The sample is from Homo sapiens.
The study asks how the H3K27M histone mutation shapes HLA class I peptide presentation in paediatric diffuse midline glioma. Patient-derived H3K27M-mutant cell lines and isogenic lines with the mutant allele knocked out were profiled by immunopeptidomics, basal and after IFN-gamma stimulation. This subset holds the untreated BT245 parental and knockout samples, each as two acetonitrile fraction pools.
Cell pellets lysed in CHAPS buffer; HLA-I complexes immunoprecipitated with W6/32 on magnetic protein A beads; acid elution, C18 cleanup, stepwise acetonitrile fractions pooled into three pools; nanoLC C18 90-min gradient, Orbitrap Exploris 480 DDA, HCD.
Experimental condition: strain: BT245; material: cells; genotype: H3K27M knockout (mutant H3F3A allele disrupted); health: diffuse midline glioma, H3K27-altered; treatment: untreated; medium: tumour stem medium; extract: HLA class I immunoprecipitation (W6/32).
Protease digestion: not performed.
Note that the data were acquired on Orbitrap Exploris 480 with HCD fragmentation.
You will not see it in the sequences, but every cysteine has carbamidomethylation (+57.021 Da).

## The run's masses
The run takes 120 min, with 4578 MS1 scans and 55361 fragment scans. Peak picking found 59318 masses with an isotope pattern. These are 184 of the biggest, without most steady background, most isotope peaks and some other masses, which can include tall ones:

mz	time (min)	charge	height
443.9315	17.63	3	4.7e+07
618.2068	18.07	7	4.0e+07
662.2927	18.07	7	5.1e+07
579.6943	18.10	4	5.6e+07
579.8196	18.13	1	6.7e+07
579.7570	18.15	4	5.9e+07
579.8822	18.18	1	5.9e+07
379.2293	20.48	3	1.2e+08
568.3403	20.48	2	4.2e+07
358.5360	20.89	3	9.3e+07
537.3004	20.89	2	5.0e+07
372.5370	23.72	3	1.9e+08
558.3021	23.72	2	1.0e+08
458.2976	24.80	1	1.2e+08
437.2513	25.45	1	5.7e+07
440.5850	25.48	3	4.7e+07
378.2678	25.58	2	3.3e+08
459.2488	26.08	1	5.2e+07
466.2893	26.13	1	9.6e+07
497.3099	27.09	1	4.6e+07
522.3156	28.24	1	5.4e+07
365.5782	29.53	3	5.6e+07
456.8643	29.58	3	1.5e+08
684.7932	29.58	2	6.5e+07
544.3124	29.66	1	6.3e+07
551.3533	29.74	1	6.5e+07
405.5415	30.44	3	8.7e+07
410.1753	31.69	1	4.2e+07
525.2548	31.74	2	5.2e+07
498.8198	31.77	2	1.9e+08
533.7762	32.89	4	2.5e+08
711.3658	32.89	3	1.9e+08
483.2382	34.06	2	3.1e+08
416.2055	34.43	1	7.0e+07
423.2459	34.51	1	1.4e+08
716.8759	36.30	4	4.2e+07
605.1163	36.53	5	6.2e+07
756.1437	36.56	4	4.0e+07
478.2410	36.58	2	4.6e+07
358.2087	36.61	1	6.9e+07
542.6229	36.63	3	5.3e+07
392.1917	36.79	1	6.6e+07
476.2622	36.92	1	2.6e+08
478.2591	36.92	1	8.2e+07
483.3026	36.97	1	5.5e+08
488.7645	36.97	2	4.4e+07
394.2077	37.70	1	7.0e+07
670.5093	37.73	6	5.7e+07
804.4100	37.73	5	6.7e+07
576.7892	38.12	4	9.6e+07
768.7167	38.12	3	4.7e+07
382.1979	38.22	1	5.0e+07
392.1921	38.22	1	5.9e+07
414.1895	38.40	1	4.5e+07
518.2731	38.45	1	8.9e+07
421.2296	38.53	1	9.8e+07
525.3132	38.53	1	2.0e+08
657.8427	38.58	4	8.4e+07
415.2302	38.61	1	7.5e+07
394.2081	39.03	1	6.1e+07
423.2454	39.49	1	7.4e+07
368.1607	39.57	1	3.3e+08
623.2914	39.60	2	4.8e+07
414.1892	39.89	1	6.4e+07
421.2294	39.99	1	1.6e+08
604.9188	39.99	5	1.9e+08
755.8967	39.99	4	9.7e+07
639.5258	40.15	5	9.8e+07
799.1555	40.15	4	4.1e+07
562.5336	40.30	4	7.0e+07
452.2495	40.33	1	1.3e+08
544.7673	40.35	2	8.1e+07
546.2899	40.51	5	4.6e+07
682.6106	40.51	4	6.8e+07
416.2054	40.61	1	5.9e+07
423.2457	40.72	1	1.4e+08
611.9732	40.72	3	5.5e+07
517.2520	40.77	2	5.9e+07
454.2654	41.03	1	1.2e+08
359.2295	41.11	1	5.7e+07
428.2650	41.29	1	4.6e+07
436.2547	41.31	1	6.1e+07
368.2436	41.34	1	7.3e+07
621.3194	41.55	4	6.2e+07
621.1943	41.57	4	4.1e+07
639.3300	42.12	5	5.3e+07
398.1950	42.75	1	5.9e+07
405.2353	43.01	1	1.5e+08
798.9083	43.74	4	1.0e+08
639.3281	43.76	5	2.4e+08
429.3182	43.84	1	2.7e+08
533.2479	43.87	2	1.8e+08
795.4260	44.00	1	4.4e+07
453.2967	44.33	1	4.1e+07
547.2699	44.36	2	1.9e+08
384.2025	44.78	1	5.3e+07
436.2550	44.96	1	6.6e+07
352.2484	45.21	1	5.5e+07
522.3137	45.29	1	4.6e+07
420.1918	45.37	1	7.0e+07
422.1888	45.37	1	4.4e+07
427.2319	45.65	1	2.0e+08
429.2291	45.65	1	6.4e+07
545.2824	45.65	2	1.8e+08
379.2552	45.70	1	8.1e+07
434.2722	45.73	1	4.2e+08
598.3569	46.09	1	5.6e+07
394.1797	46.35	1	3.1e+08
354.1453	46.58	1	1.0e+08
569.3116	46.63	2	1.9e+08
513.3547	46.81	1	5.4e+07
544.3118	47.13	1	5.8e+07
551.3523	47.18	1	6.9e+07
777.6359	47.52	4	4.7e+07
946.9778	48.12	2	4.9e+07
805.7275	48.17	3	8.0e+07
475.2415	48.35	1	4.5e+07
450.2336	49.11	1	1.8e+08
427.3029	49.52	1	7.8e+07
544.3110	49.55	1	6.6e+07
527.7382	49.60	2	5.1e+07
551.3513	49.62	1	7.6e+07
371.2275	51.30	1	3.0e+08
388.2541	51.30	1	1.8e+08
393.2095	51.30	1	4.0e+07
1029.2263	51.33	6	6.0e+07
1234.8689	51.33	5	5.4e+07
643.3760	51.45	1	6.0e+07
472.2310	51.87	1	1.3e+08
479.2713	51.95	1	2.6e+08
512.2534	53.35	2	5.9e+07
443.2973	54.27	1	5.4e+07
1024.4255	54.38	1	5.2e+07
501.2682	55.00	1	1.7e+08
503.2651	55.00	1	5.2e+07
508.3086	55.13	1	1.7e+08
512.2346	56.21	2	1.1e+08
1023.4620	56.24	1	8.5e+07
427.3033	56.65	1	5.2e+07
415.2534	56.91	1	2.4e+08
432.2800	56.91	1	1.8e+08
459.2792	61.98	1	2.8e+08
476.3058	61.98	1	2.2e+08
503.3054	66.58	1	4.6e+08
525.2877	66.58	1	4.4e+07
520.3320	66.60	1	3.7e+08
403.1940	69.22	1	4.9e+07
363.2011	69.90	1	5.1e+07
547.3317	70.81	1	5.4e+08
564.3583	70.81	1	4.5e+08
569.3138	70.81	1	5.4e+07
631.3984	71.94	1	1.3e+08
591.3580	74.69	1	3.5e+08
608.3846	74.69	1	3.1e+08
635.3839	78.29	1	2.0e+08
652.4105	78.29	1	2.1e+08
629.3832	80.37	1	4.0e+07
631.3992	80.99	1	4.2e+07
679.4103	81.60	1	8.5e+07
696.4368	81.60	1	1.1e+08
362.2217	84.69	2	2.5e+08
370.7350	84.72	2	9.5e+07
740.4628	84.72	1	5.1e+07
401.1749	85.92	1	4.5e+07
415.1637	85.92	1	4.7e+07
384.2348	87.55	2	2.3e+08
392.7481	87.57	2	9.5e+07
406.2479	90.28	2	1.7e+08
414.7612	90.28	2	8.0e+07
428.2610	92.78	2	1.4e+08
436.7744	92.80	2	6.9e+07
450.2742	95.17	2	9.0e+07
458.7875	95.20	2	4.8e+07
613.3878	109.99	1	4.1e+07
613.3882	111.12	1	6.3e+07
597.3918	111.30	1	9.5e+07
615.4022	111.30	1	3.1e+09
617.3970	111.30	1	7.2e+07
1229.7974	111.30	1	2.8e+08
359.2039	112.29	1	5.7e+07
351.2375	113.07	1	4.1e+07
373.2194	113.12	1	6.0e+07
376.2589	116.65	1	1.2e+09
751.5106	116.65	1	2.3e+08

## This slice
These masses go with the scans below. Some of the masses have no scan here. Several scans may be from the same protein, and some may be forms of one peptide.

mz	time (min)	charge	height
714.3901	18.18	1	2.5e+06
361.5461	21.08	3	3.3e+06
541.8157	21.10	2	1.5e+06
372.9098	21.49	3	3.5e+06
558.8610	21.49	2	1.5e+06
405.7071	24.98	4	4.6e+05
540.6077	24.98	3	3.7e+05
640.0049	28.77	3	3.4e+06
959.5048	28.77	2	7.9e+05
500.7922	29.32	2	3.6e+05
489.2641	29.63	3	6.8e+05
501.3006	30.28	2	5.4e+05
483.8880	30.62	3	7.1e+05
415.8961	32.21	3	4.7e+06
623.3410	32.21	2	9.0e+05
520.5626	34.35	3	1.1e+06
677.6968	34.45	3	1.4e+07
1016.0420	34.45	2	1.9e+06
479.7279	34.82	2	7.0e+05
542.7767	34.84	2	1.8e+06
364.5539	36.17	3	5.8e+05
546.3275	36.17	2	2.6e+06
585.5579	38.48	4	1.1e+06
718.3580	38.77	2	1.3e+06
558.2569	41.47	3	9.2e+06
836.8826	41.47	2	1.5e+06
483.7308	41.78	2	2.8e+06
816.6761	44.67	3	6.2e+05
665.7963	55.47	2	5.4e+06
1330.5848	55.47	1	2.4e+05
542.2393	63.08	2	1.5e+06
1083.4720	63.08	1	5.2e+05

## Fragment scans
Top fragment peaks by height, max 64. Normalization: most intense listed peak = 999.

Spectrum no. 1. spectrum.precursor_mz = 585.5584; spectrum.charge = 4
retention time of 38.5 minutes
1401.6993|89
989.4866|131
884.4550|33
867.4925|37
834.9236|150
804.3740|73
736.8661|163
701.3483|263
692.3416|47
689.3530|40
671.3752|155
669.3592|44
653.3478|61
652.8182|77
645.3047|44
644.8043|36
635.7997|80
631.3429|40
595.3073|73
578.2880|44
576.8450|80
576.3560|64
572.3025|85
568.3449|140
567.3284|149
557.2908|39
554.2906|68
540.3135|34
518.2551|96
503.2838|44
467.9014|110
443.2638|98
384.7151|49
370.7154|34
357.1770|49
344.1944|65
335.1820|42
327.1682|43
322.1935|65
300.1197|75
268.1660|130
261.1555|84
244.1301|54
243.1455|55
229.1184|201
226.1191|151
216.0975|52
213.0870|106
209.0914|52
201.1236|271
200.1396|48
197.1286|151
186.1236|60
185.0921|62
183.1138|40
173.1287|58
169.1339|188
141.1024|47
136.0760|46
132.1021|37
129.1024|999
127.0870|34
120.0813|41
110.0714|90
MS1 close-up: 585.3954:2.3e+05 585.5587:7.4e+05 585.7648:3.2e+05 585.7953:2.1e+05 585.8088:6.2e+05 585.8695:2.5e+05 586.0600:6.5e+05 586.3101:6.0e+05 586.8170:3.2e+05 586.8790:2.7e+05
Putative peptide: VETNKVPVAPDSIGKDGEKQDL
Probability: 99%
Protein: Peroxisomal membrane protein PEX13 (PEX13, Q92968)
Annotation: 132.1021 = y1; 201.1236 = a2; 229.1184 = b2; 268.1660 = internal-PVA; 300.1197 = internal-PDS; 344.1944 = internal-TNK; 357.1770 = y3-H2O; 384.7151 = b7(2+); 443.2638 = internal-TNKV; 467.9014 = y13(3+); 503.2838 = y4; 554.2906 = b5-H2O; 572.3025 = b5; 595.3073 = y11(2+); 652.8182 = y12(2+); 671.3752 = b6; 689.3530 = y6; 692.3416 = y13-H2O(2+); 701.3483 = y13(2+); 736.8661 = y14(2+); 804.3740 = y7; 834.9236 = y16(2+); 867.4925 = b8; 884.4550 = y17(2+); 989.4866 = y9; 1401.6993 = y13

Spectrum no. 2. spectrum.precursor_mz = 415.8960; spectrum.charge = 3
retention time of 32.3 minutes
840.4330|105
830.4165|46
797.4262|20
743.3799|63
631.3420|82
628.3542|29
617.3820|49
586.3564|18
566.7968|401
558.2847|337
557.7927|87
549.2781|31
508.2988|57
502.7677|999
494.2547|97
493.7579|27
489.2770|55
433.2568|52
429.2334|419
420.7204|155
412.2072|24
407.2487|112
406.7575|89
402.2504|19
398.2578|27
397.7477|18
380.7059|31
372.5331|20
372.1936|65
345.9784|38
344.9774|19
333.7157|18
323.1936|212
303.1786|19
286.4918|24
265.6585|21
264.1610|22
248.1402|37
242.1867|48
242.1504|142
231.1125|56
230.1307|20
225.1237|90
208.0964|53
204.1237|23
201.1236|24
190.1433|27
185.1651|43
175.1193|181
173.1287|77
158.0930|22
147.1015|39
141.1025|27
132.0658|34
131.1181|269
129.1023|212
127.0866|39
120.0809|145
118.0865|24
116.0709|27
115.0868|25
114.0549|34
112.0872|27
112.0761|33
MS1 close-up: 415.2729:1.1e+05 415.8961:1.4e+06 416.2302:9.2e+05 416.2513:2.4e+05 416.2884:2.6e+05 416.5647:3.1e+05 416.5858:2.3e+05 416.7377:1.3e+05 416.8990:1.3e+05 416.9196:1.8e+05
Putative peptide: LQFPDRSVQR
Probability: 99%
Protein: Transcription termination factor 2 (TTF2, Q9UNY4)
Annotation: 112.0872 = immonium R-NH3; 120.0809 = immonium F; 158.0930 = y1-NH3; 175.1193 = y1; 225.1237 = b2-NH3; 242.1504 = b2; 286.4918 = y7(3+); 303.1786 = y2; 323.1936 = y5(2+); 372.1936 = b3-NH3; 380.7059 = y6(2+); 402.2504 = y3; 420.7204 = y7-NH3(2+); 429.2334 = y7(2+); 489.2770 = y4; 493.7579 = y8-H2O(2+); 494.2547 = y8-NH3(2+); 502.7677 = y8(2+); 557.7927 = y9-H2O(2+); 558.2847 = y9-NH3(2+); 566.7968 = y9(2+); 628.3542 = y5-NH3; 743.3799 = y6-NH3; 840.4330 = y7-NH3

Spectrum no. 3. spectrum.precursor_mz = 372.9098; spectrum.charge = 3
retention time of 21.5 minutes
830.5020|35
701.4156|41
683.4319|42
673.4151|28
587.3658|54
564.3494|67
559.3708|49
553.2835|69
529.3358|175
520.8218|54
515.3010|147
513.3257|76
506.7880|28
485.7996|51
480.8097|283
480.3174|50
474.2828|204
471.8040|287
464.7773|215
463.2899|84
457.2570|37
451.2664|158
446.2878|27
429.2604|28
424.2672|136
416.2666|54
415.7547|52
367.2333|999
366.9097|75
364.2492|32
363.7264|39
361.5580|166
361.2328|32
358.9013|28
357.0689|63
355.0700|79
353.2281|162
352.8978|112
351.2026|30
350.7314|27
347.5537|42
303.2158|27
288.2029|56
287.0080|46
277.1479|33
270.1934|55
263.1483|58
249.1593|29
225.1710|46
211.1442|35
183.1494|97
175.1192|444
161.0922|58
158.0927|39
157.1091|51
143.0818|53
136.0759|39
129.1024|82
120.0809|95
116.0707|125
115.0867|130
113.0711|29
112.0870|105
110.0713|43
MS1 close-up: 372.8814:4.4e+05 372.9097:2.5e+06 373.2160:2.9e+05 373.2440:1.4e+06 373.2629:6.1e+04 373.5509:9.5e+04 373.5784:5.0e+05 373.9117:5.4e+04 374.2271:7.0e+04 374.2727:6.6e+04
Putative peptide: RLFGIRAKR
Probability: 99%
Protein: Large ribosomal subunit protein eL13 (RPL13, P26373)
Annotation: 112.0870 = immonium R-NH3; 120.0809 = immonium F; 157.1091 = y1-H2O; 158.0927 = y1-NH3; 175.1192 = y1; 270.1934 = b2; 303.2158 = y2; 350.7314 = y6(2+); 363.7264 = b6-NH3(2+); 366.9097 = parent-H2O(3+); 367.2333 = parent-NH3(3+); 415.7547 = y7-NH3(2+); 424.2672 = y7(2+); 446.2878 = a4; 457.2570 = b4-NH3; 463.2899 = b8-NH3(2+); 471.8040 = b8(2+); 474.2828 = b4; 480.8097 = y8(2+); 513.3257 = y4-NH3; 559.3708 = a5; 587.3658 = b5; 683.4319 = y6-NH3; 830.5020 = y7-NH3

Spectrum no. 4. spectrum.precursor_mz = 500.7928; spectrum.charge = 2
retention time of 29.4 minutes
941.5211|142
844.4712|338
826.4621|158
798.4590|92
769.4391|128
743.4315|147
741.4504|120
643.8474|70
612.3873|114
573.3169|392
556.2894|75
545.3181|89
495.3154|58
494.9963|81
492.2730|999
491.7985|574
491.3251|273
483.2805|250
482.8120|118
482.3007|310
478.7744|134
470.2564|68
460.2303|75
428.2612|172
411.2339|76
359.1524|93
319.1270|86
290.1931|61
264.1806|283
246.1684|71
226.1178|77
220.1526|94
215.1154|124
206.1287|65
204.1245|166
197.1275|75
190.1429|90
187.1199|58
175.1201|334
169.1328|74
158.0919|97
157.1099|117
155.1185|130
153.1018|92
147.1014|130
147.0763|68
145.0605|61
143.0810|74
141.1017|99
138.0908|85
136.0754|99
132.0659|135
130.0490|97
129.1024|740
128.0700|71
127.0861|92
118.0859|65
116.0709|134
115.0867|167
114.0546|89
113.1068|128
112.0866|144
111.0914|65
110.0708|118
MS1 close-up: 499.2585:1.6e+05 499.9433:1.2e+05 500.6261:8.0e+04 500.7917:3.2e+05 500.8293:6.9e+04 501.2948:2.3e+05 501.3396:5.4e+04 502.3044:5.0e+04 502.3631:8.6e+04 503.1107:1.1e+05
Putative peptide: RTMALPVGR
Probability: 99%
Protein: Anaphase-promoting complex subunit 1 (ANAPC1, Q9H1A4)
Annotation: 112.0866 = immonium R-NH3; 157.1099 = y1-H2O; 158.0919 = y1-NH3; 175.1201 = y1; 215.1154 = y2-NH3; 411.2339 = y4-NH3; 428.2612 = y4; 460.2303 = b4; 492.2730 = parent-NH3(2+); 556.2894 = b5-NH3; 573.3169 = b5; 612.3873 = y6; 743.4315 = y7; 769.4391 = b7; 826.4621 = b8; 844.4712 = y8

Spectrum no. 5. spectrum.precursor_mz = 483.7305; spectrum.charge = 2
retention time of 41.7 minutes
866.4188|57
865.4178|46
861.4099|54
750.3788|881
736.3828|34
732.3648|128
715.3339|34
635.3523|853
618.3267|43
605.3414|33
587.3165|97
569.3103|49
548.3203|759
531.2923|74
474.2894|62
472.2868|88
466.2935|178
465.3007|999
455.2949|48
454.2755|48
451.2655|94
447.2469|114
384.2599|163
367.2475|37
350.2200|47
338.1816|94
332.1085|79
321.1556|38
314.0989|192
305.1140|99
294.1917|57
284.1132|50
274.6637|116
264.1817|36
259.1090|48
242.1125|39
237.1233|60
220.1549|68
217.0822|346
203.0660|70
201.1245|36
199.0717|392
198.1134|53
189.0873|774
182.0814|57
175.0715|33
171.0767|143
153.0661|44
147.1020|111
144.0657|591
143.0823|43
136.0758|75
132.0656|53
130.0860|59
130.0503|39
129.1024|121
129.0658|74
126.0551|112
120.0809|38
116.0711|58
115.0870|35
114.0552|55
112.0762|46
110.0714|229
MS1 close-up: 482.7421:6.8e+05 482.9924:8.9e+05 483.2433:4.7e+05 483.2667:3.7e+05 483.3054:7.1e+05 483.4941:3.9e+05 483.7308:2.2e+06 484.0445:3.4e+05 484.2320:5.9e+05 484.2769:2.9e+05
Putative peptide: DTDSPIYR
Probability: 40%
Other possibilities: DTDPSIYR (confidence 30%); other (confidence 30%)
Annotation for the first candidate: 136.0758 = immonium Y; 175.0715 = internal-DS-CO; 189.0873 = a2; 199.0717 = b2-H2O; 203.0660 = internal-DS; 217.0822 = b2; 274.6637 = y4(2+); 314.0989 = b3-H2O; 321.1556 = y2-NH3; 332.1085 = b3; 338.1816 = y2; 451.2655 = y3; 531.2923 = y4-NH3; 548.3203 = y4; 618.3267 = y5-NH3; 635.3523 = y5; 732.3648 = y6-H2O; 750.3788 = y6

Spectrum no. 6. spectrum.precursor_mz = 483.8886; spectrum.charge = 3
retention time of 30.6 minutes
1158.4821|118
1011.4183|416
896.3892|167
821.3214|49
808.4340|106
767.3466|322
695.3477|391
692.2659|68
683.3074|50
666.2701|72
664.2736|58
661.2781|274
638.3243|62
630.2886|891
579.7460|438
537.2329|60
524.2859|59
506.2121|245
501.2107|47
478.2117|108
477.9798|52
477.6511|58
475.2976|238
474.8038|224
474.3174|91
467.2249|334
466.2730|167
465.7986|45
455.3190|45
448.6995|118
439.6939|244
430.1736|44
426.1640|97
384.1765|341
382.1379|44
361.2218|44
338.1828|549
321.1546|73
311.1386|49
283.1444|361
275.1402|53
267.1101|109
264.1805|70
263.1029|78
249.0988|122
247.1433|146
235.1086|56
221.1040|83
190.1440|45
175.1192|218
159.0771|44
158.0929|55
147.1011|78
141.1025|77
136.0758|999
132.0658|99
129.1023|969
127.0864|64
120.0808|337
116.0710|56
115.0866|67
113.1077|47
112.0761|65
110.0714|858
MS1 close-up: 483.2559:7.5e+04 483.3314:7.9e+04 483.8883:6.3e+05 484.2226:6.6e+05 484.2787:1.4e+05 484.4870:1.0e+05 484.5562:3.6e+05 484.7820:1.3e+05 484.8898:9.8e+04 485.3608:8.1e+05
Putative peptide: KYFDEHYEYR
Probability: 99%
Protein: Cyclin-dependent kinases regulatory subunit 2 (CKS2, P33552)
Annotation: 110.0714 = immonium H; 120.0808 = immonium F; 136.0758 = immonium Y; 158.0929 = y1-NH3; 175.1192 = y1; 235.1086 = internal-FD-CO; 249.0988 = internal-EH-H2O; 263.1029 = internal-FD; 267.1101 = internal-EH; 275.1402 = b2-NH3; 283.1444 = internal-YF-CO; 311.1386 = internal-YF; 321.1546 = y2-NH3; 338.1828 = y2; 382.1379 = internal-DEH; 384.1765 = y5(2+); 426.1640 = internal-YFD; 430.1736 = internal-EHY; 439.6939 = y6-H2O(2+); 448.6995 = y6(2+); 467.2249 = y3; 478.2117 = parent-NH3(3+); 506.2121 = y7(2+); 537.2329 = b4-NH3; 579.7460 = y8(2+); 630.2886 = y4; 661.2781 = y9(2+); 683.3074 = b5; 767.3466 = y5; 896.3892 = y6; 1011.4183 = y7; 1158.4821 = y8

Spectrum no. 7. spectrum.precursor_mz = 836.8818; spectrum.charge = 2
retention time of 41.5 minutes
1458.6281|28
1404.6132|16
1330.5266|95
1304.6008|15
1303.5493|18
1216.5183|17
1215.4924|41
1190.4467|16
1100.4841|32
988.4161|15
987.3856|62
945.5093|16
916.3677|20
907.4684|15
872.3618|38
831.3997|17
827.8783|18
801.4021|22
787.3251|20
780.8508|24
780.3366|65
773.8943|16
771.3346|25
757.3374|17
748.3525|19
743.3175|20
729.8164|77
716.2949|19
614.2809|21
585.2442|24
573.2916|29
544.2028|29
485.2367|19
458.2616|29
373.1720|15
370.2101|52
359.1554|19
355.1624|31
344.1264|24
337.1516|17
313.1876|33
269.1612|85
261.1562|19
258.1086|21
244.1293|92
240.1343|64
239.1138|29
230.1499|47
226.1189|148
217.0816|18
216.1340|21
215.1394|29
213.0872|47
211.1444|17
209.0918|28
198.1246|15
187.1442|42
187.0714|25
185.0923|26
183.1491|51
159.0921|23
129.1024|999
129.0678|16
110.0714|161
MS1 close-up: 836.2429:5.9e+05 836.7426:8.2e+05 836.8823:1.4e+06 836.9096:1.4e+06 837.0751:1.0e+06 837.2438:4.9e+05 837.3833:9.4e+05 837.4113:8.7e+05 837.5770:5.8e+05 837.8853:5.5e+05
Putative peptide: LTKDDLDEEEDTHL
Probability: 99%
Protein: Podocalyxin (PODXL, O00592)
Annotation: 110.0714 = immonium H; 187.1442 = a2; 215.1394 = b2; 269.1612 = y2; 359.1554 = internal-KDD; 370.2101 = y3; 458.2616 = b4; 485.2367 = y4; 573.2916 = b5; 614.2809 = y5; 729.8164 = y12(2+); 743.3175 = y6; 771.3346 = b13(2+); 780.3366 = y13(2+); 801.4021 = b7; 827.8783 = parent-H2O(2+); 872.3618 = y7; 987.3856 = y8; 1100.4841 = y9; 1215.4924 = y10; 1303.5493 = b11; 1330.5266 = y11; 1404.6132 = b12; 1458.6281 = y12

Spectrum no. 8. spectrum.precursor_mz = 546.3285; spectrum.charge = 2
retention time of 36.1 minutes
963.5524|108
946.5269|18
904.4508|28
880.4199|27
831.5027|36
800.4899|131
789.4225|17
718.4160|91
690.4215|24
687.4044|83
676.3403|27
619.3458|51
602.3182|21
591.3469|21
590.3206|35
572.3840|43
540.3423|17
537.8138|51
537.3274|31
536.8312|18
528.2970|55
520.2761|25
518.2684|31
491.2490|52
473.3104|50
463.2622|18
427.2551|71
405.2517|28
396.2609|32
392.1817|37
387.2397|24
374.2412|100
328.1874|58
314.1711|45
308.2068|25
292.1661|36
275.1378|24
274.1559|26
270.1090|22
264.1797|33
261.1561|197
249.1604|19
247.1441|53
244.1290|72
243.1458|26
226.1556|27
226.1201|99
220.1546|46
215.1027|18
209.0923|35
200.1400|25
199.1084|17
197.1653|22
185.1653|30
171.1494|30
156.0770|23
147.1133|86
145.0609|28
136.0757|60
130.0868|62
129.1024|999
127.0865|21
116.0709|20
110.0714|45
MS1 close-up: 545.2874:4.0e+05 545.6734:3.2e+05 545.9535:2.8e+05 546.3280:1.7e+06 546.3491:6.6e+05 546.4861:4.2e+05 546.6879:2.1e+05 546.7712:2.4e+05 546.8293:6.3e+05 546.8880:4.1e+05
Putative peptide: KYIDVVINK
Probability: 99%
Protein: KH domain-containing, RNA-binding, signal transduction-associated protein 3 (KHDRBS3, O75525)
Annotation: 129.1024 = y1-H2O; 130.0868 = y1-NH3; 136.0757 = immonium Y; 147.1133 = y1; 243.1458 = y2-H2O; 244.1290 = y2-NH3; 261.1561 = y2; 274.1559 = b2-H2O; 275.1378 = b2-NH3; 292.1661 = b2; 314.1711 = internal-DVV; 328.1874 = internal-IDV; 374.2412 = y3; 387.2397 = b3-H2O; 392.1817 = internal-YID; 405.2517 = b3; 427.2551 = internal-IDVV; 473.3104 = y4; 491.2490 = internal-YIDV; 520.2761 = b4; 537.3274 = parent-H2O(2+); 537.8138 = parent-NH3(2+); 572.3840 = y5; 602.3182 = b5-NH3; 619.3458 = b5; 687.4044 = y6; 690.4215 = a6; 718.4160 = b6; 800.4899 = y7; 831.5027 = b7; 946.5269 = y8-NH3; 963.5524 = y8

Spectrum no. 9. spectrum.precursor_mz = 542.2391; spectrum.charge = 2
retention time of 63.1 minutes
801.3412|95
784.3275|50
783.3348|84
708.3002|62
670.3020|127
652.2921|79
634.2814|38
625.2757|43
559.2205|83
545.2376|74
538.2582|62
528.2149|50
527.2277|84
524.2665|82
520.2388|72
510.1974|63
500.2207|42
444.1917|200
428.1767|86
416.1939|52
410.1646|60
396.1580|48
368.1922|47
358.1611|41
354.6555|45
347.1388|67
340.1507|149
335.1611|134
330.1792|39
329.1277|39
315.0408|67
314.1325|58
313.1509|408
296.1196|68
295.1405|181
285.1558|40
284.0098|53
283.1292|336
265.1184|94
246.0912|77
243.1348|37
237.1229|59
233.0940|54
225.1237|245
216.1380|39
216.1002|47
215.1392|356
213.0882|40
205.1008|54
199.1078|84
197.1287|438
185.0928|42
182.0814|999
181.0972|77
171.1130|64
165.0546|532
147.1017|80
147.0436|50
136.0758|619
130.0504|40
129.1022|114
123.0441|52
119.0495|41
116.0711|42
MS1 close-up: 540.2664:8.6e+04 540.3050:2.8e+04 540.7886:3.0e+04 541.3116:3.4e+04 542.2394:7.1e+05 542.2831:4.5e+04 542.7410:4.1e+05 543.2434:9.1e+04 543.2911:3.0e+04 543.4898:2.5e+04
Putative peptide: ELDPTNMTY
Probability: 99%
Protein: Stress-induced-phosphoprotein 1 (STIP1, P31948)
Annotation: 136.0758 = immonium Y; 171.1130 = internal-PT-CO; 181.0972 = internal-PT-H2O; 182.0814 = y1; 185.0928 = internal-DP-CO; 199.1078 = internal-PT; 205.1008 = internal-MT-CO; 213.0882 = internal-DP; 215.1392 = a2; 216.1002 = internal-TN; 225.1237 = b2-H2O; 233.0940 = internal-MT; 243.1348 = b2; 246.0912 = internal-NM; 265.1184 = y2-H2O; 283.1292 = y2; 295.1405 = internal-PTN-H2O; 313.1509 = internal-PTN; 314.1325 = internal-DPT; 329.1277 = internal-TNM-H2O; 340.1507 = b3-H2O; 347.1388 = internal-TNM; 358.1611 = b3; 396.1580 = y3-H2O; 428.1767 = internal-DPTN; 444.1917 = internal-PTNM; 510.1974 = y4-H2O; 528.2149 = y4; 538.2582 = b5-H2O; 545.2376 = internal-PTNMT; 652.2921 = b6-H2O; 670.3020 = b6; 708.3002 = y6-H2O; 783.3348 = b7-H2O; 784.3275 = b7-NH3; 801.3412 = b7

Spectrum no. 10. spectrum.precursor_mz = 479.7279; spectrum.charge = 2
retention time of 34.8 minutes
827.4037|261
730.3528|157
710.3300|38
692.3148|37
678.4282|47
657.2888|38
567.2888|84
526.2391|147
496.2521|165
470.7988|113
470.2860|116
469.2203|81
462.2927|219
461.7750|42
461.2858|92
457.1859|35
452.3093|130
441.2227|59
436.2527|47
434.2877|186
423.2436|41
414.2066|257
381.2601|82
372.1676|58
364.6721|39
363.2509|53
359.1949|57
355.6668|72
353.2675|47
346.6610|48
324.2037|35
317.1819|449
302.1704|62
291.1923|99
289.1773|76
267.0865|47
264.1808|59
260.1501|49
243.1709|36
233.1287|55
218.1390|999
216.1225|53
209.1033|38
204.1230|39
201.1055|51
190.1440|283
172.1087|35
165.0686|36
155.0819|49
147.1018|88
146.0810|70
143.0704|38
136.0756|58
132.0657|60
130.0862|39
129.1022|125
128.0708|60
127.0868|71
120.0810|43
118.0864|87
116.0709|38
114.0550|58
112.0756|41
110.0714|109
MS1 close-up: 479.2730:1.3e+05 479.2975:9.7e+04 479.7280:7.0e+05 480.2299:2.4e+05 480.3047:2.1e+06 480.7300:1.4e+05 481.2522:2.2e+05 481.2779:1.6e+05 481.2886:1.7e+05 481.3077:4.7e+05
Putative peptide: MPYAHGPSV
Probability: 99%
Protein: Oligodendrocyte transcription factor 2 (OLIG2, Q13516) (or a close relative)
Annotation: 110.0714 = immonium H; 118.0864 = y1; 136.0756 = immonium Y; 201.1055 = a2; 302.1704 = y3; 359.1949 = y4; 372.1676 = internal-YAH; 414.2066 = y8(2+); 469.2203 = internal-PYAH; 496.2521 = y5; 526.2391 = internal-PYAHG; 567.2888 = y6; 657.2888 = b6; 730.3528 = y7; 827.4037 = y8

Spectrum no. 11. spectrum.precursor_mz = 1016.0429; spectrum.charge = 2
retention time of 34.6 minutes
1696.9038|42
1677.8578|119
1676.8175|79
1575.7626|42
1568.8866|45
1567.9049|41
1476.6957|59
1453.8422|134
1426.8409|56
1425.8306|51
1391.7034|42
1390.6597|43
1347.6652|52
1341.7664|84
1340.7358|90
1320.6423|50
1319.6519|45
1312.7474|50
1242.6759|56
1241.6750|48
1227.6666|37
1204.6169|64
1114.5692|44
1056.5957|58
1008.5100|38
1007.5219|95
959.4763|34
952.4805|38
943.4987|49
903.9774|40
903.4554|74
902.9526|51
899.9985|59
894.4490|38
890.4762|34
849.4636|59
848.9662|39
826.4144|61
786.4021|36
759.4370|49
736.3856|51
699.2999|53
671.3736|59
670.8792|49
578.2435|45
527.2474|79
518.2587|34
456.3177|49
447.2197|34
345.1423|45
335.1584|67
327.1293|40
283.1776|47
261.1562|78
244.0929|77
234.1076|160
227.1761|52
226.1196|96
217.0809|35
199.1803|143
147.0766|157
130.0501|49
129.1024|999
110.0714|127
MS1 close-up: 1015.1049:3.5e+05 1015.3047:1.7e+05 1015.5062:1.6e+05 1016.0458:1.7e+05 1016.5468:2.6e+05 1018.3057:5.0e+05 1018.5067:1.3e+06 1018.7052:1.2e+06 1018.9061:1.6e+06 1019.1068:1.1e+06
Putative peptide: LIKTVETRDGQVINETSQ
Probability: 99%
Protein: Vimentin (VIM, P08670)
Annotation: 130.0501 = y1-NH3; 147.0766 = y1; 199.1803 = a2; 217.0809 = y2-NH3; 227.1761 = b2; 234.1076 = y2; 327.1293 = internal-NET-H2O; 335.1584 = y3; 345.1423 = internal-NET; 456.3177 = b4; 578.2435 = y5; 670.8792 = b12(2+); 848.9662 = b15(2+); 849.4636 = b15(2+) 13C; 890.4762 = b16-H2O(2+); 894.4490 = y16-NH3(2+); 902.9526 = y16(2+); 903.4554 = y16(2+) 13C; 1007.5219 = parent-NH3(2+); 1056.5957 = b9; 1241.6750 = b11; 1242.6759 = b11 13C; 1340.7358 = b12; 1347.6652 = y12; 1453.8422 = b13; 1476.6957 = y13; 1567.9049 = b14; 1575.7626 = y14; 1676.8175 = y15; 1696.9038 = b15

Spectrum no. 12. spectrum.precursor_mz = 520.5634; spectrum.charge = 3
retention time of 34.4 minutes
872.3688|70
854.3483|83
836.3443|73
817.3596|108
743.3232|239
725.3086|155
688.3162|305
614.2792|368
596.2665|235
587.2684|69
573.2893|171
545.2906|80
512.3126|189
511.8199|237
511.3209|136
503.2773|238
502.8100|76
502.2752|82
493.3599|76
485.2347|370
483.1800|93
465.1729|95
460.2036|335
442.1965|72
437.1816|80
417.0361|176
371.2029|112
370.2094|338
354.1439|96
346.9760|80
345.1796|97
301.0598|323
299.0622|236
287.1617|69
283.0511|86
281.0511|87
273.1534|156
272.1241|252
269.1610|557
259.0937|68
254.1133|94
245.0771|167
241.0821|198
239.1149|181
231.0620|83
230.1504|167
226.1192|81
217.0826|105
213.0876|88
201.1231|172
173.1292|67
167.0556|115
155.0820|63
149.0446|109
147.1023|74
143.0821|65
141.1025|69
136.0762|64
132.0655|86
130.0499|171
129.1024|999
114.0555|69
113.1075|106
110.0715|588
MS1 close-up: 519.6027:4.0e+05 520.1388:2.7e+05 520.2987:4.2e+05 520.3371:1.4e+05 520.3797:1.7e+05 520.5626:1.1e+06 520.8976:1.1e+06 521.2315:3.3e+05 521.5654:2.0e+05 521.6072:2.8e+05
Compared with scan 7, the neutral mass is about 113.08 Da lighter. Shared peaks include that scan's y2, y3, y4, y5, y6 and y7. Moved by the same mass: that scan's b4 to 345.1796 (b3 here), b5 to 460.2036 (b4 here), b7 to 688.3162 (b6 here).
Putative peptide: TKDDLDEEEDTHL
Probability: 99%
Protein: Podocalyxin (PODXL, O00592)
Annotation: 110.0715 = immonium H; 230.1504 = b2; 269.1610 = y2; 345.1796 = b3; 354.1439 = internal-DTH; 370.2094 = y3; 442.1965 = b4-H2O; 460.2036 = b4; 485.2347 = y4; 545.2906 = a5; 573.2893 = b5; 596.2665 = y5-H2O; 614.2792 = y5; 688.3162 = b6; 725.3086 = y6-H2O; 743.3232 = y6; 817.3596 = b7; 854.3483 = y7-H2O; 872.3688 = y7

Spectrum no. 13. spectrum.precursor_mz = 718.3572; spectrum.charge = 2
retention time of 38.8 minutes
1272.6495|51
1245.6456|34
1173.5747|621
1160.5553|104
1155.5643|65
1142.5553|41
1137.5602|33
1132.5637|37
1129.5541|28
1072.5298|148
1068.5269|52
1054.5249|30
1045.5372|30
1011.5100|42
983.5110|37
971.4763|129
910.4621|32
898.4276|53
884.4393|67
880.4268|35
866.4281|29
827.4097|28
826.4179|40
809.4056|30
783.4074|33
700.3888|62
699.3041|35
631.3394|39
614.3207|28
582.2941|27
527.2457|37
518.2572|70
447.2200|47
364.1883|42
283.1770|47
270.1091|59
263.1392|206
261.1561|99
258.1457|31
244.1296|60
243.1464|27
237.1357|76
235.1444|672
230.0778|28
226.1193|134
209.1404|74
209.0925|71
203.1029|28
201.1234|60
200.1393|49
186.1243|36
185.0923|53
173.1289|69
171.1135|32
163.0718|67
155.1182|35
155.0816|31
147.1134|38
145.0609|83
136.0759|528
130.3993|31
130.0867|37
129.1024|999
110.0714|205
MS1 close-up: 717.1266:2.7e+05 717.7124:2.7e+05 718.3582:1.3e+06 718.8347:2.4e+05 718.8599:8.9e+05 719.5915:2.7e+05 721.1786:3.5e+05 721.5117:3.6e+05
Putative peptide: YVTTSTRTYSLGS
Probability: 99%
Protein: Vimentin (VIM, P08670)
Annotation: 136.0759 = immonium Y; 145.0609 = y2-H2O; 163.0718 = y2; 171.1135 = internal-LG; 173.1289 = internal-VT-CO; 185.0923 = internal-TT-H2O; 201.1234 = internal-VT; 203.1029 = internal-TT; 235.1444 = a2; 258.1457 = y3-H2O; 263.1392 = b2; 364.1883 = b3; 447.2200 = b4-H2O; 783.4074 = y7; 809.4056 = b7; 866.4281 = y8-H2O; 884.4393 = y8; 910.4621 = b8; 971.4763 = y9; 1054.5249 = y10-H2O; 1072.5298 = y10; 1132.5637 = a10; 1142.5553 = b10-H2O; 1155.5643 = y11-H2O; 1160.5553 = b10; 1173.5747 = y11; 1272.6495 = y12

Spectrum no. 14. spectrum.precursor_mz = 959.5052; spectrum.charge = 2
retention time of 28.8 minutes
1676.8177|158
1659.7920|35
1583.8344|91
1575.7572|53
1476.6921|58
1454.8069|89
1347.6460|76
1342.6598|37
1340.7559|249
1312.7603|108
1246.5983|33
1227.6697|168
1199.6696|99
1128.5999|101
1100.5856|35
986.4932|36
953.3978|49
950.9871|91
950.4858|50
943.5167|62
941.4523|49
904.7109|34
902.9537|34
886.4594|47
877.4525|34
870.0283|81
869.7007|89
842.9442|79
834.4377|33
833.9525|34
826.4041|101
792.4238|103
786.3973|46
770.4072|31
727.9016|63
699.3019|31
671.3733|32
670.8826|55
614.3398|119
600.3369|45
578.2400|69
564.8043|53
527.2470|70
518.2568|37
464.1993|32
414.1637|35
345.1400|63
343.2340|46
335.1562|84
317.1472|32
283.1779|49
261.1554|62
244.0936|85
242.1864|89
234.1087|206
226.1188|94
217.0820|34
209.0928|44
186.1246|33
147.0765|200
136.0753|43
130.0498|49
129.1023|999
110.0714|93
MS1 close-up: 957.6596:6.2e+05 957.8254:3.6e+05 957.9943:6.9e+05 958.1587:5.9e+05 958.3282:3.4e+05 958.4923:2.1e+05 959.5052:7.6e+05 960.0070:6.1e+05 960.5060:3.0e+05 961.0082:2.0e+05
Compared with scan 11, this peptide measures about 113.08 Da lighter. The peaks in common include scan 11's y2, y3, y5, y12, y13, y14, y15 and y16(2+). Moved by the same mass, divided by the ion's charge: that scan's b4 to 343.2340 (b3 here), b9 to 943.5167 (b8 here), b11 to 1128.5999 (b10 here), b12 to 1227.6697 (b11 here), b12(2+) to 614.3398 (b11(2+) here).
Putative peptide: IKTVETRDGQVINETSQ
Probability: 99%
Protein: Vimentin (VIM, P08670)
Annotation: 130.0498 = y1-NH3; 147.0765 = y1; 217.0820 = y2-NH3; 234.1087 = y2; 242.1864 = b2; 244.0936 = internal-NE; 317.1472 = y3-H2O; 335.1562 = y3; 343.2340 = b3; 345.1400 = internal-NET; 464.1993 = y4; 564.8043 = b10(2+); 578.2400 = y5; 614.3398 = b11(2+); 670.8826 = b12(2+); 727.9016 = b13(2+); 792.4238 = b14(2+); 833.9525 = b15-H2O(2+); 834.4377 = b15-NH3(2+); 842.9442 = b15(2+); 877.4525 = b16-H2O(2+); 886.4594 = b16(2+); 902.9537 = y16(2+); 943.5167 = b8; 950.4858 = parent-H2O(2+); 950.9871 = parent-NH3(2+); 1128.5999 = b10; 1199.6696 = a11; 1227.6697 = b11; 1246.5983 = y11; 1312.7603 = a12; 1340.7559 = b12; 1347.6460 = y12; 1454.8069 = b13; 1476.6921 = y13; 1575.7572 = y14; 1583.8344 = b14; 1659.7920 = y15-NH3; 1676.8177 = y15

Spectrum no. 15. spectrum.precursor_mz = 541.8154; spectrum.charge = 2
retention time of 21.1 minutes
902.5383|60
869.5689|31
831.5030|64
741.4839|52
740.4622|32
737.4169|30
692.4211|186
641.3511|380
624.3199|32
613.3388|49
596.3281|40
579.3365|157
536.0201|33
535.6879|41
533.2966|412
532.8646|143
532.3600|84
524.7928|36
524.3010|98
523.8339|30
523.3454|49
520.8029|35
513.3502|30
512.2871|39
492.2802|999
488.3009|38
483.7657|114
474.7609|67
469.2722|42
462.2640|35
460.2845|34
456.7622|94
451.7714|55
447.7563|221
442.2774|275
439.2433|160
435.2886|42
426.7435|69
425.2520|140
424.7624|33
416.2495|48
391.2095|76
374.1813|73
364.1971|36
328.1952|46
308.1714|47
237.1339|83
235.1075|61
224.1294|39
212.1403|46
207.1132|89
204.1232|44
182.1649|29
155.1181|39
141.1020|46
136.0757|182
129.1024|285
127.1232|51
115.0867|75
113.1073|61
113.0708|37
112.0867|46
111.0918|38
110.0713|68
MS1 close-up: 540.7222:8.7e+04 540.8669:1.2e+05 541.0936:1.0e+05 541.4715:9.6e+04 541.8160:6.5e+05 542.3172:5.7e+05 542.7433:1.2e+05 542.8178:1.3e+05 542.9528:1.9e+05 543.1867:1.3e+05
Putative peptide: YARLHPRAV
Probability: 99%
Protein: Ubiquitin-ribosomal protein eL40 fusion protein (UBA52, P62987)
Annotation: 110.0713 = immonium H; 112.0867 = immonium R-NH3; 136.0757 = immonium Y; 207.1132 = a2; 235.1075 = b2; 328.1952 = y3-NH3; 374.1813 = b3-NH3; 391.2095 = b3; 416.2495 = y7-NH3(2+); 424.7624 = y7(2+); 425.2520 = y4-NH3; 439.2433 = b7-NH3(2+); 442.2774 = y4; 447.7563 = b7(2+); 451.7714 = y8-NH3(2+); 460.2845 = y8(2+); 474.7609 = b8-NH3(2+); 533.2966 = parent-NH3(2+); 579.3365 = y5; 624.3199 = b5-NH3; 641.3511 = b5; 692.4211 = y6; 831.5030 = y7-NH3; 902.5383 = y8-NH3

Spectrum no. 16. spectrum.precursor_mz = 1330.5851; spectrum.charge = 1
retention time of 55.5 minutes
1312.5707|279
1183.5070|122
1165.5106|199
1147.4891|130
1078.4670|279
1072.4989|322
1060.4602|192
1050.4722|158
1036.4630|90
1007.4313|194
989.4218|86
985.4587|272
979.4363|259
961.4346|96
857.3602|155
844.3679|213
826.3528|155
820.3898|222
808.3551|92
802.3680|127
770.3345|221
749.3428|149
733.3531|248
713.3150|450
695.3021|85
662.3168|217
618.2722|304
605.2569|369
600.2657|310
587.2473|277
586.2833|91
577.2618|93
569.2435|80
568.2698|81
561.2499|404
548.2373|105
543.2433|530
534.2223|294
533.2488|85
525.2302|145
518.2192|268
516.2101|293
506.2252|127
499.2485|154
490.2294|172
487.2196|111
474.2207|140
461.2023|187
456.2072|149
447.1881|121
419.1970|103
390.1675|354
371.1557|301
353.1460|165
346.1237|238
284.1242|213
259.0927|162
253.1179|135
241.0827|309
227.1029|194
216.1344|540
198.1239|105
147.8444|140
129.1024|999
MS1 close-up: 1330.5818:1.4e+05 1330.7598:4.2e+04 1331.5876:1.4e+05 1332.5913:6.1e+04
Putative peptide: [Acetyl]-SESKSGPEYASF
Probability: 99%
Protein: V-type proton ATPase 16 kDa proteolipid subunit c (ATP6V0C, P27449)
Annotation: 253.1179 = y2; 259.0927 = b2; 284.1242 = internal-GPE; 346.1237 = b3; 371.1557 = internal-SGPE; 390.1675 = internal-PEY; 447.1881 = internal-GPEY; 461.2023 = internal-PEYA; 474.2207 = b4; 487.2196 = y4; 548.2373 = internal-PEYAS; 561.2499 = b5; 600.2657 = b6-H2O; 618.2722 = b6; 695.3021 = y6-H2O; 713.3150 = y6; 770.3345 = y7; 826.3528 = b8-H2O; 844.3679 = b8; 857.3602 = y8; 979.4363 = a9; 985.4587 = y9; 989.4218 = b9-H2O; 1007.4313 = b9; 1050.4722 = a10; 1060.4602 = b10-H2O; 1072.4989 = y10; 1078.4670 = b10; 1147.4891 = b11-H2O; 1165.5106 = b11; 1312.5707 = parent-H2O

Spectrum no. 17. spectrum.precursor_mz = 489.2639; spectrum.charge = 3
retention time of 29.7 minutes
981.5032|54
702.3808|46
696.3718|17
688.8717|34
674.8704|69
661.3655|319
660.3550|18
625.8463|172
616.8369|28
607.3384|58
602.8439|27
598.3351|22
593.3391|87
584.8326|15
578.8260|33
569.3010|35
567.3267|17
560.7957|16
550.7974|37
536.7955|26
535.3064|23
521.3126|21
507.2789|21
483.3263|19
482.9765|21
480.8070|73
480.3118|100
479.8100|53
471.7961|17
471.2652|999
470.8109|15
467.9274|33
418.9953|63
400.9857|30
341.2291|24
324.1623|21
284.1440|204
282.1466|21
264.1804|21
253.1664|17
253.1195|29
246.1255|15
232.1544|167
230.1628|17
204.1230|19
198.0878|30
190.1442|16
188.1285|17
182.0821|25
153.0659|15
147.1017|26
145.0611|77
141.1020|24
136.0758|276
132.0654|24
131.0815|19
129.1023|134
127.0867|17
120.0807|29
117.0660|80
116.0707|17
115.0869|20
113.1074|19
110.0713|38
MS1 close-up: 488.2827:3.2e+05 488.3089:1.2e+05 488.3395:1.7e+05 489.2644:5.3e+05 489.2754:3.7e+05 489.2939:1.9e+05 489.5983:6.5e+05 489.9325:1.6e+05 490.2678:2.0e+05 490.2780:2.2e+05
Putative peptide: GSALRPSTSRSLYA
Probability: 99%
Protein: Vimentin (VIM, P08670)
Annotation: 117.0660 = a2; 136.0758 = immonium Y; 145.0611 = b2; 198.0878 = b3-H2O; 253.1195 = y2; 341.2291 = internal-ALR; 507.2789 = b10(2+); 550.7974 = b11(2+); 560.7957 = y10-NH3(2+); 569.3010 = y10(2+); 598.3351 = b12-H2O(2+); 607.3384 = b12(2+); 616.8369 = y11-H2O(2+); 625.8463 = y11(2+); 661.3655 = y12(2+); 688.8717 = b13(2+); 696.3718 = y6; 981.5032 = y9

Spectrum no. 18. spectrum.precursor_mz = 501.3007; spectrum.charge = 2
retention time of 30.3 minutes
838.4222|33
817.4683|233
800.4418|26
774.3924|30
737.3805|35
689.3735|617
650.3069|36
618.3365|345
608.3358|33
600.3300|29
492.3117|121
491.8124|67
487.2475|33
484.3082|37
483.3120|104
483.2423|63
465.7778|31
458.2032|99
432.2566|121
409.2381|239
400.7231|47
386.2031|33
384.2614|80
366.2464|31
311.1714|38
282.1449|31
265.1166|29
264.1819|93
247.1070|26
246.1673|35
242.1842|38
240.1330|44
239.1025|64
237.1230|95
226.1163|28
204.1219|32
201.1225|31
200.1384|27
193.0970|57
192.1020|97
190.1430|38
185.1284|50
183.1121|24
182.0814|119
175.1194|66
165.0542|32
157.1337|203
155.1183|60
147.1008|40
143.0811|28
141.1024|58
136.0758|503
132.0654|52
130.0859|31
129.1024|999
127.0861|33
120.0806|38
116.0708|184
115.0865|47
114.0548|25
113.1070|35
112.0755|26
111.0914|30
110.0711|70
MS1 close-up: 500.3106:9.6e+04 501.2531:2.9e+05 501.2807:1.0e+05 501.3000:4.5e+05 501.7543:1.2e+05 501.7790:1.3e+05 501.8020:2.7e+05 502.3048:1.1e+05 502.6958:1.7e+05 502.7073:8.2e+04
Putative peptide: ALKAWSVAR
Probability: 98%
Protein: Albumin (ALB, P02769, Bos taurus), a common contaminant
Annotation: 157.1337 = a2; 175.1194 = y1; 185.1284 = b2; 366.2464 = b4-H2O; 384.2614 = b4; 400.7231 = y7-NH3(2+); 409.2381 = y7(2+); 432.2566 = y4; 465.7778 = y8(2+); 600.3300 = y5-H2O; 618.3365 = y5; 689.3735 = y6; 800.4418 = y7-NH3; 817.4683 = y7

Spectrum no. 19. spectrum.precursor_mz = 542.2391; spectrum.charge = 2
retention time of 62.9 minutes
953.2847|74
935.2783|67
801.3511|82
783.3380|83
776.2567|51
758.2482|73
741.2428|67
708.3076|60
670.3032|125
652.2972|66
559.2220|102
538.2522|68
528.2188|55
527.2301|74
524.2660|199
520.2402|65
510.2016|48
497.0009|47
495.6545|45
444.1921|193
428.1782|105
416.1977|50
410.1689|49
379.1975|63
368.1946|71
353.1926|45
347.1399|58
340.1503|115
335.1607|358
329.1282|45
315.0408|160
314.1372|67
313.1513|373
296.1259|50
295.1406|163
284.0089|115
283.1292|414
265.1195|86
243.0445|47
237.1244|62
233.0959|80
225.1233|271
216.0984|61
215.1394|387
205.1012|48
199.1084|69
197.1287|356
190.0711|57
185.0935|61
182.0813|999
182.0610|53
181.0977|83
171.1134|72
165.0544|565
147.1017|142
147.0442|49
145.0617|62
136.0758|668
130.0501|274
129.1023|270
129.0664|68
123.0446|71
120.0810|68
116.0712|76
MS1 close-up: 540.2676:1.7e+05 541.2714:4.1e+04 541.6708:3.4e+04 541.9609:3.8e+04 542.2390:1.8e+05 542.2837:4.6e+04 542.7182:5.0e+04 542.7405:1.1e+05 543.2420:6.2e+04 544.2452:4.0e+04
The same precursor as scan 9 and at about the same time. Shared peaks include that scan's b6, b7, y1, y2 and y4.
Putative peptide: ELDPTNMTY
Probability: 99%
Protein: Stress-induced-phosphoprotein 1 (STIP1, P31948)
Annotation: 136.0758 = immonium Y; 182.0813 = y1; 215.1394 = a2; 225.1233 = b2-H2O; 265.1195 = y2-H2O; 283.1292 = y2; 295.1406 = internal-PTN-H2O; 296.1259 = internal-DPT-H2O; 313.1513 = internal-PTN; 314.1372 = internal-DPT; 329.1282 = internal-TNM-H2O; 340.1503 = b3-H2O; 347.1399 = internal-TNM; 428.1782 = internal-DPTN; 444.1921 = internal-PTNM; 510.2016 = y4-H2O; 528.2188 = y4; 538.2522 = b5-H2O; 652.2972 = b6-H2O; 670.3032 = b6; 708.3076 = y6-H2O; 783.3380 = b7-H2O; 801.3511 = b7

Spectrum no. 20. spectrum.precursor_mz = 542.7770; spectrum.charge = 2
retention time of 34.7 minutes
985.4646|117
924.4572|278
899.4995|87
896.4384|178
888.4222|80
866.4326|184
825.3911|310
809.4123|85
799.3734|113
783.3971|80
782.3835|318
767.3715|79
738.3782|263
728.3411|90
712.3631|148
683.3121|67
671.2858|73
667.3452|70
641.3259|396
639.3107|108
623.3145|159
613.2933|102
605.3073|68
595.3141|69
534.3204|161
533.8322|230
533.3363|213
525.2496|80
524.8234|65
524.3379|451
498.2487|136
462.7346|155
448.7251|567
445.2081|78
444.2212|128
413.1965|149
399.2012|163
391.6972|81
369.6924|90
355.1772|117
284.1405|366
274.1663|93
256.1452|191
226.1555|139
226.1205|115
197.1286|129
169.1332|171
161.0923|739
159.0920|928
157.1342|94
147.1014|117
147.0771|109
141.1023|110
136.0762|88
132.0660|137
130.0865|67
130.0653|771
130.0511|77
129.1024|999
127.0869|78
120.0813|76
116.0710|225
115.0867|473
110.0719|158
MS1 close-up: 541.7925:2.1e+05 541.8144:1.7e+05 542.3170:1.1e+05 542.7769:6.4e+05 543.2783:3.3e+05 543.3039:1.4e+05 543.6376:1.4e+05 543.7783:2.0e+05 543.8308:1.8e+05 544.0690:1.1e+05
Putative peptide: VPKNSDPWAA
Probability: 99%
Protein: Epsin-2 (EPN2, O95208)
Annotation: 159.0920 = immonium W; 161.0923 = y2; 169.1332 = a2; 197.1286 = b2; 355.1772 = internal-PWA; 369.6924 = b7(2+); 444.2212 = y4; 462.7346 = b8(2+); 498.2487 = b9(2+); 623.3145 = b6-H2O; 639.3107 = internal-PKNSDP; 641.3259 = b6; 738.3782 = b7; 888.4222 = y8; 924.4572 = b8; 985.4646 = y9

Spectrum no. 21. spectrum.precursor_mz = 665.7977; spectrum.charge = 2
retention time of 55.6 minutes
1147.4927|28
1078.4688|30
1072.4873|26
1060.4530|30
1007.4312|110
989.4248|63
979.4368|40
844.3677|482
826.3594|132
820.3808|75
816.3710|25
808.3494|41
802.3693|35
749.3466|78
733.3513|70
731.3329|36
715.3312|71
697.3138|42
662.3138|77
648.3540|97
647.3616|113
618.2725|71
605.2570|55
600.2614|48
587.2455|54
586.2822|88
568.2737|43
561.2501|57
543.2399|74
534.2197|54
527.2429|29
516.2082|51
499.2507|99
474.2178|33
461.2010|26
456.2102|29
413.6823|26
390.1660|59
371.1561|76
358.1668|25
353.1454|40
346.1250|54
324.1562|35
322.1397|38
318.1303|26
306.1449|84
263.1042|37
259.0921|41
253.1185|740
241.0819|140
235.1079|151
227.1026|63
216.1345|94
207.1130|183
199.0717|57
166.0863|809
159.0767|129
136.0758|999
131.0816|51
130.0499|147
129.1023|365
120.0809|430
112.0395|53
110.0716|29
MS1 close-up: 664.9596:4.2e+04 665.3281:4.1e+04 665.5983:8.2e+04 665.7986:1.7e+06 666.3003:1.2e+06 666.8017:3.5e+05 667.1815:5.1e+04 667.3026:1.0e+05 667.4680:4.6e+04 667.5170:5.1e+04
Same neutral mass as scan 16, in a different charge state and at about the same time. Shared peaks include that scan's b4, b5, b6, b8, b9, b10, y2 and y10.
Putative peptide: [Acetyl]-SESKSGPEYASF
Probability: 99%
Protein: V-type proton ATPase 16 kDa proteolipid subunit c (ATP6V0C, P27449)
Annotation: 120.0809 = immonium F; 130.0499 = b1; 131.0816 = internal-AS-CO; 136.0758 = immonium Y; 159.0767 = internal-AS; 166.0863 = y1; 216.1345 = internal-SK; 227.1026 = internal-PE; 235.1079 = y2-H2O; 241.0819 = b2-H2O; 253.1185 = y2; 259.0921 = b2; 306.1449 = y3-H2O; 318.1303 = a3; 322.1397 = internal-YAS; 324.1562 = y3; 346.1250 = b3; 358.1668 = b7(2+); 371.1561 = internal-SGPE; 390.1660 = internal-PEY; 413.6823 = b8-H2O(2+); 456.2102 = b4-H2O; 461.2010 = internal-PEYA; 474.2178 = b4; 543.2399 = b5-H2O; 561.2501 = b5; 600.2614 = b6-H2O; 618.2725 = b6; 697.3138 = b7-H2O; 715.3312 = b7; 816.3710 = a8; 826.3594 = b8-H2O; 844.3677 = b8; 979.4368 = a9; 989.4248 = b9-H2O; 1007.4312 = b9; 1060.4530 = b10-H2O; 1072.4873 = y10; 1078.4688 = b10; 1147.4927 = b11-H2O

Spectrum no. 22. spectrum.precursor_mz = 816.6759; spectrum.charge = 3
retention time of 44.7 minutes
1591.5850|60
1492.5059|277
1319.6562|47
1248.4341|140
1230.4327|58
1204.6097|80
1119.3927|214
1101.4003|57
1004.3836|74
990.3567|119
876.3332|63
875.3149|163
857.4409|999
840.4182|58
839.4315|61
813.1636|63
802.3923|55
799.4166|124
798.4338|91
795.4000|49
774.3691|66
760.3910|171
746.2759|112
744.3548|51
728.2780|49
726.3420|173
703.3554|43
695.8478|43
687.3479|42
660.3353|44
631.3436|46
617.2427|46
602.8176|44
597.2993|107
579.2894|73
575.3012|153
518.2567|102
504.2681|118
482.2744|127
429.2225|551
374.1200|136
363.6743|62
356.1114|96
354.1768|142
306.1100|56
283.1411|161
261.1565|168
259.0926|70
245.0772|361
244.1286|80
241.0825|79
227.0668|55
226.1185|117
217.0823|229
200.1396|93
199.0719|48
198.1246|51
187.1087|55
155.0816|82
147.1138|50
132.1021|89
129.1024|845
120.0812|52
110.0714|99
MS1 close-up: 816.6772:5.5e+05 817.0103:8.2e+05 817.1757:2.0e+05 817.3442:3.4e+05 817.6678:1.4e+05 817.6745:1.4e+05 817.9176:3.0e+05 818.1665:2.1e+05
Putative peptide: DEEDKEEDEEEDVPGQAKDEL
Probability: 99%
Protein: Calreticulin (CALR, P27797)
Annotation: 132.1021 = y1; 155.0816 = internal-PG; 200.1396 = internal-AK; 217.0823 = a2; 227.0668 = b2-H2O; 241.0825 = internal-EE-H2O; 244.1286 = internal-DK; 245.0772 = b2; 259.0926 = internal-EE; 283.1411 = internal-PGQ; 354.1768 = internal-PGQA; 356.1114 = b3-H2O; 374.1200 = b3; 429.2225 = y8(2+); 482.2744 = internal-PGQAK; 504.2681 = y4; 575.3012 = y5; 597.2993 = internal-PGQAKD; 617.2427 = b5; 703.3554 = y6; 728.2780 = b6-H2O; 746.2759 = b6; 760.3910 = y7; 839.4315 = y8-H2O; 840.4182 = y8-NH3; 857.4409 = y8; 875.3149 = b7; 990.3567 = b8; 1101.4003 = b9-H2O; 1119.3927 = b9; 1230.4327 = b10-H2O; 1248.4341 = b10; 1492.5059 = b12; 1591.5850 = b13

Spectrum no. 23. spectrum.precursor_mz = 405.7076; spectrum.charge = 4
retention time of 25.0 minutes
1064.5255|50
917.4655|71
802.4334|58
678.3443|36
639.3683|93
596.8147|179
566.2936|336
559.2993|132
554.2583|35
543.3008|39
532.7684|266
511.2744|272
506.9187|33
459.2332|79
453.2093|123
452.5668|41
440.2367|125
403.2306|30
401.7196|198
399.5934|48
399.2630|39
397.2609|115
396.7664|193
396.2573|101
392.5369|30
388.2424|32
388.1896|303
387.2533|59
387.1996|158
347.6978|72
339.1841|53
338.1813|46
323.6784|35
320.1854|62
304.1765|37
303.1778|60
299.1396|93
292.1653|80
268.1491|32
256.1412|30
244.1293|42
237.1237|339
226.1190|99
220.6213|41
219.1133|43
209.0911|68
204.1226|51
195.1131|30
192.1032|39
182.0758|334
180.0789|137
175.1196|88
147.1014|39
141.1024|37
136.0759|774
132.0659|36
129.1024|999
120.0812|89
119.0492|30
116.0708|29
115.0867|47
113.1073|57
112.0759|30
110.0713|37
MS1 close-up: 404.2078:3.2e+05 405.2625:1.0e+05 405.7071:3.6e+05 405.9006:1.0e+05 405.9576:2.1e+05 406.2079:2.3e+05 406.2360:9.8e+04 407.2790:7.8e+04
Putative peptide: TYYKFDYKAHQR
Probability: 99%
Protein: Eukaryotic translation initiation factor 3 subunit C-like protein (EIF3CL, B5ME19) (or a close relative)
Annotation: 110.0713 = immonium H; 120.0812 = immonium F; 136.0759 = immonium Y; 175.1196 = y1; 220.6213 = y3(2+); 237.1237 = a2; 256.1412 = y4(2+); 268.1491 = y6(3+); 292.1653 = internal-YK; 303.1778 = y2; 320.1854 = y5(2+); 401.7196 = y6(2+); 440.2367 = y3; 452.5668 = y10(3+); 459.2332 = y7(2+); 506.9187 = y11(3+); 511.2744 = y4; 532.7684 = y8(2+); 554.2583 = internal-YKFD; 596.8147 = y9(2+); 639.3683 = y5; 678.3443 = y10(2+); 802.4334 = y6; 917.4655 = y7; 1064.5255 = y8

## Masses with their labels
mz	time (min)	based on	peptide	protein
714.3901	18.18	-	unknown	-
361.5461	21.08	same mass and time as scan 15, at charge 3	YARLHPRAV	UBA52
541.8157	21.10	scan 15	YARLHPRAV	UBA52
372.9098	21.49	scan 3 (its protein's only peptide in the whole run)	RLFGIRAKR	RPL13 (rests on one peptide)
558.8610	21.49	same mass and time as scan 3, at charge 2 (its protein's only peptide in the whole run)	RLFGIRAKR	RPL13 (rests on one peptide)
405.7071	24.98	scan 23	TYYKFDYKAHQR	EIF3CL (or a close relative)
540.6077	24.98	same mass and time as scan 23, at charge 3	TYYKFDYKAHQR	EIF3CL (or a close relative)
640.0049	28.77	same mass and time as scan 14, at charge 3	IKTVETRDGQVINETSQ	VIM
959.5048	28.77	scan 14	IKTVETRDGQVINETSQ	VIM
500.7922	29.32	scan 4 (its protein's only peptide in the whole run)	RTMALPVGR	ANAPC1 (rests on one peptide)
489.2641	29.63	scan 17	GSALRPSTSRSLYA	VIM
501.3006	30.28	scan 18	ALKAWSVAR	ALB of Bos taurus, a contaminant
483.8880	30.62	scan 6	KYFDEHYEYR	CKS2
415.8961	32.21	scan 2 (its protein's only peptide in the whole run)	LQFPDRSVQR	TTF2 (rests on one peptide)
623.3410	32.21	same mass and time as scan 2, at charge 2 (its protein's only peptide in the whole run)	LQFPDRSVQR	TTF2 (rests on one peptide)
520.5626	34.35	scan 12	TKDDLDEEEDTHL	PODXL
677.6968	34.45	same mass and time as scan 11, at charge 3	LIKTVETRDGQVINETSQ	VIM
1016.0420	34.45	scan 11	LIKTVETRDGQVINETSQ	VIM
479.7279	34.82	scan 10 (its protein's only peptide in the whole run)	MPYAHGPSV	OLIG2 (or a close relative) (rests on one peptide)
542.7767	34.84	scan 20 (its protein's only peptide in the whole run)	VPKNSDPWAA	EPN2 (rests on one peptide)
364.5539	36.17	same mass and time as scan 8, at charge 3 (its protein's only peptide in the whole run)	KYIDVVINK	KHDRBS3 (rests on one peptide)
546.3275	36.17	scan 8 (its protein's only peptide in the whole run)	KYIDVVINK	KHDRBS3 (rests on one peptide)
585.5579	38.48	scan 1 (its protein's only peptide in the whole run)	VETNKVPVAPDSIGKDGEKQDL	PEX13 (rests on one peptide)
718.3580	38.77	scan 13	YVTTSTRTYSLGS	VIM
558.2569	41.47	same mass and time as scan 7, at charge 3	LTKDDLDEEEDTHL	PODXL
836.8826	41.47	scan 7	LTKDDLDEEEDTHL	PODXL
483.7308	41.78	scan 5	DTDSPIYR (only a guess)	-
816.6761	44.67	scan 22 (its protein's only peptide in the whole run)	DEEDKEEDEEEDVPGQAKDEL	CALR (rests on one peptide)
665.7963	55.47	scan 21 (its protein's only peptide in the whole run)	[Acetyl]-SESKSGPEYASF	ATP6V0C (rests on one peptide)
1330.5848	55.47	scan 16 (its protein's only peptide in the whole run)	[Acetyl]-SESKSGPEYASF	ATP6V0C (rests on one peptide)
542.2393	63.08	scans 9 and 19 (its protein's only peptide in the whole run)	ELDPTNMTY	STIP1 (rests on one peptide)
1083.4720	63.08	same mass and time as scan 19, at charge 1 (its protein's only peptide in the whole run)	ELDPTNMTY	STIP1 (rests on one peptide)

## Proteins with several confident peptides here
- Scans 7 and 12: 2 peptides of Podocalyxin (PODXL, O00592). These scans cover residues 545-558 of its 558 residues.
- Scans 11, 13, 14 and 17: 4 peptides of Vimentin (VIM, P08670). These scans cover residues 30-54 and 443-460 of its 466 residues.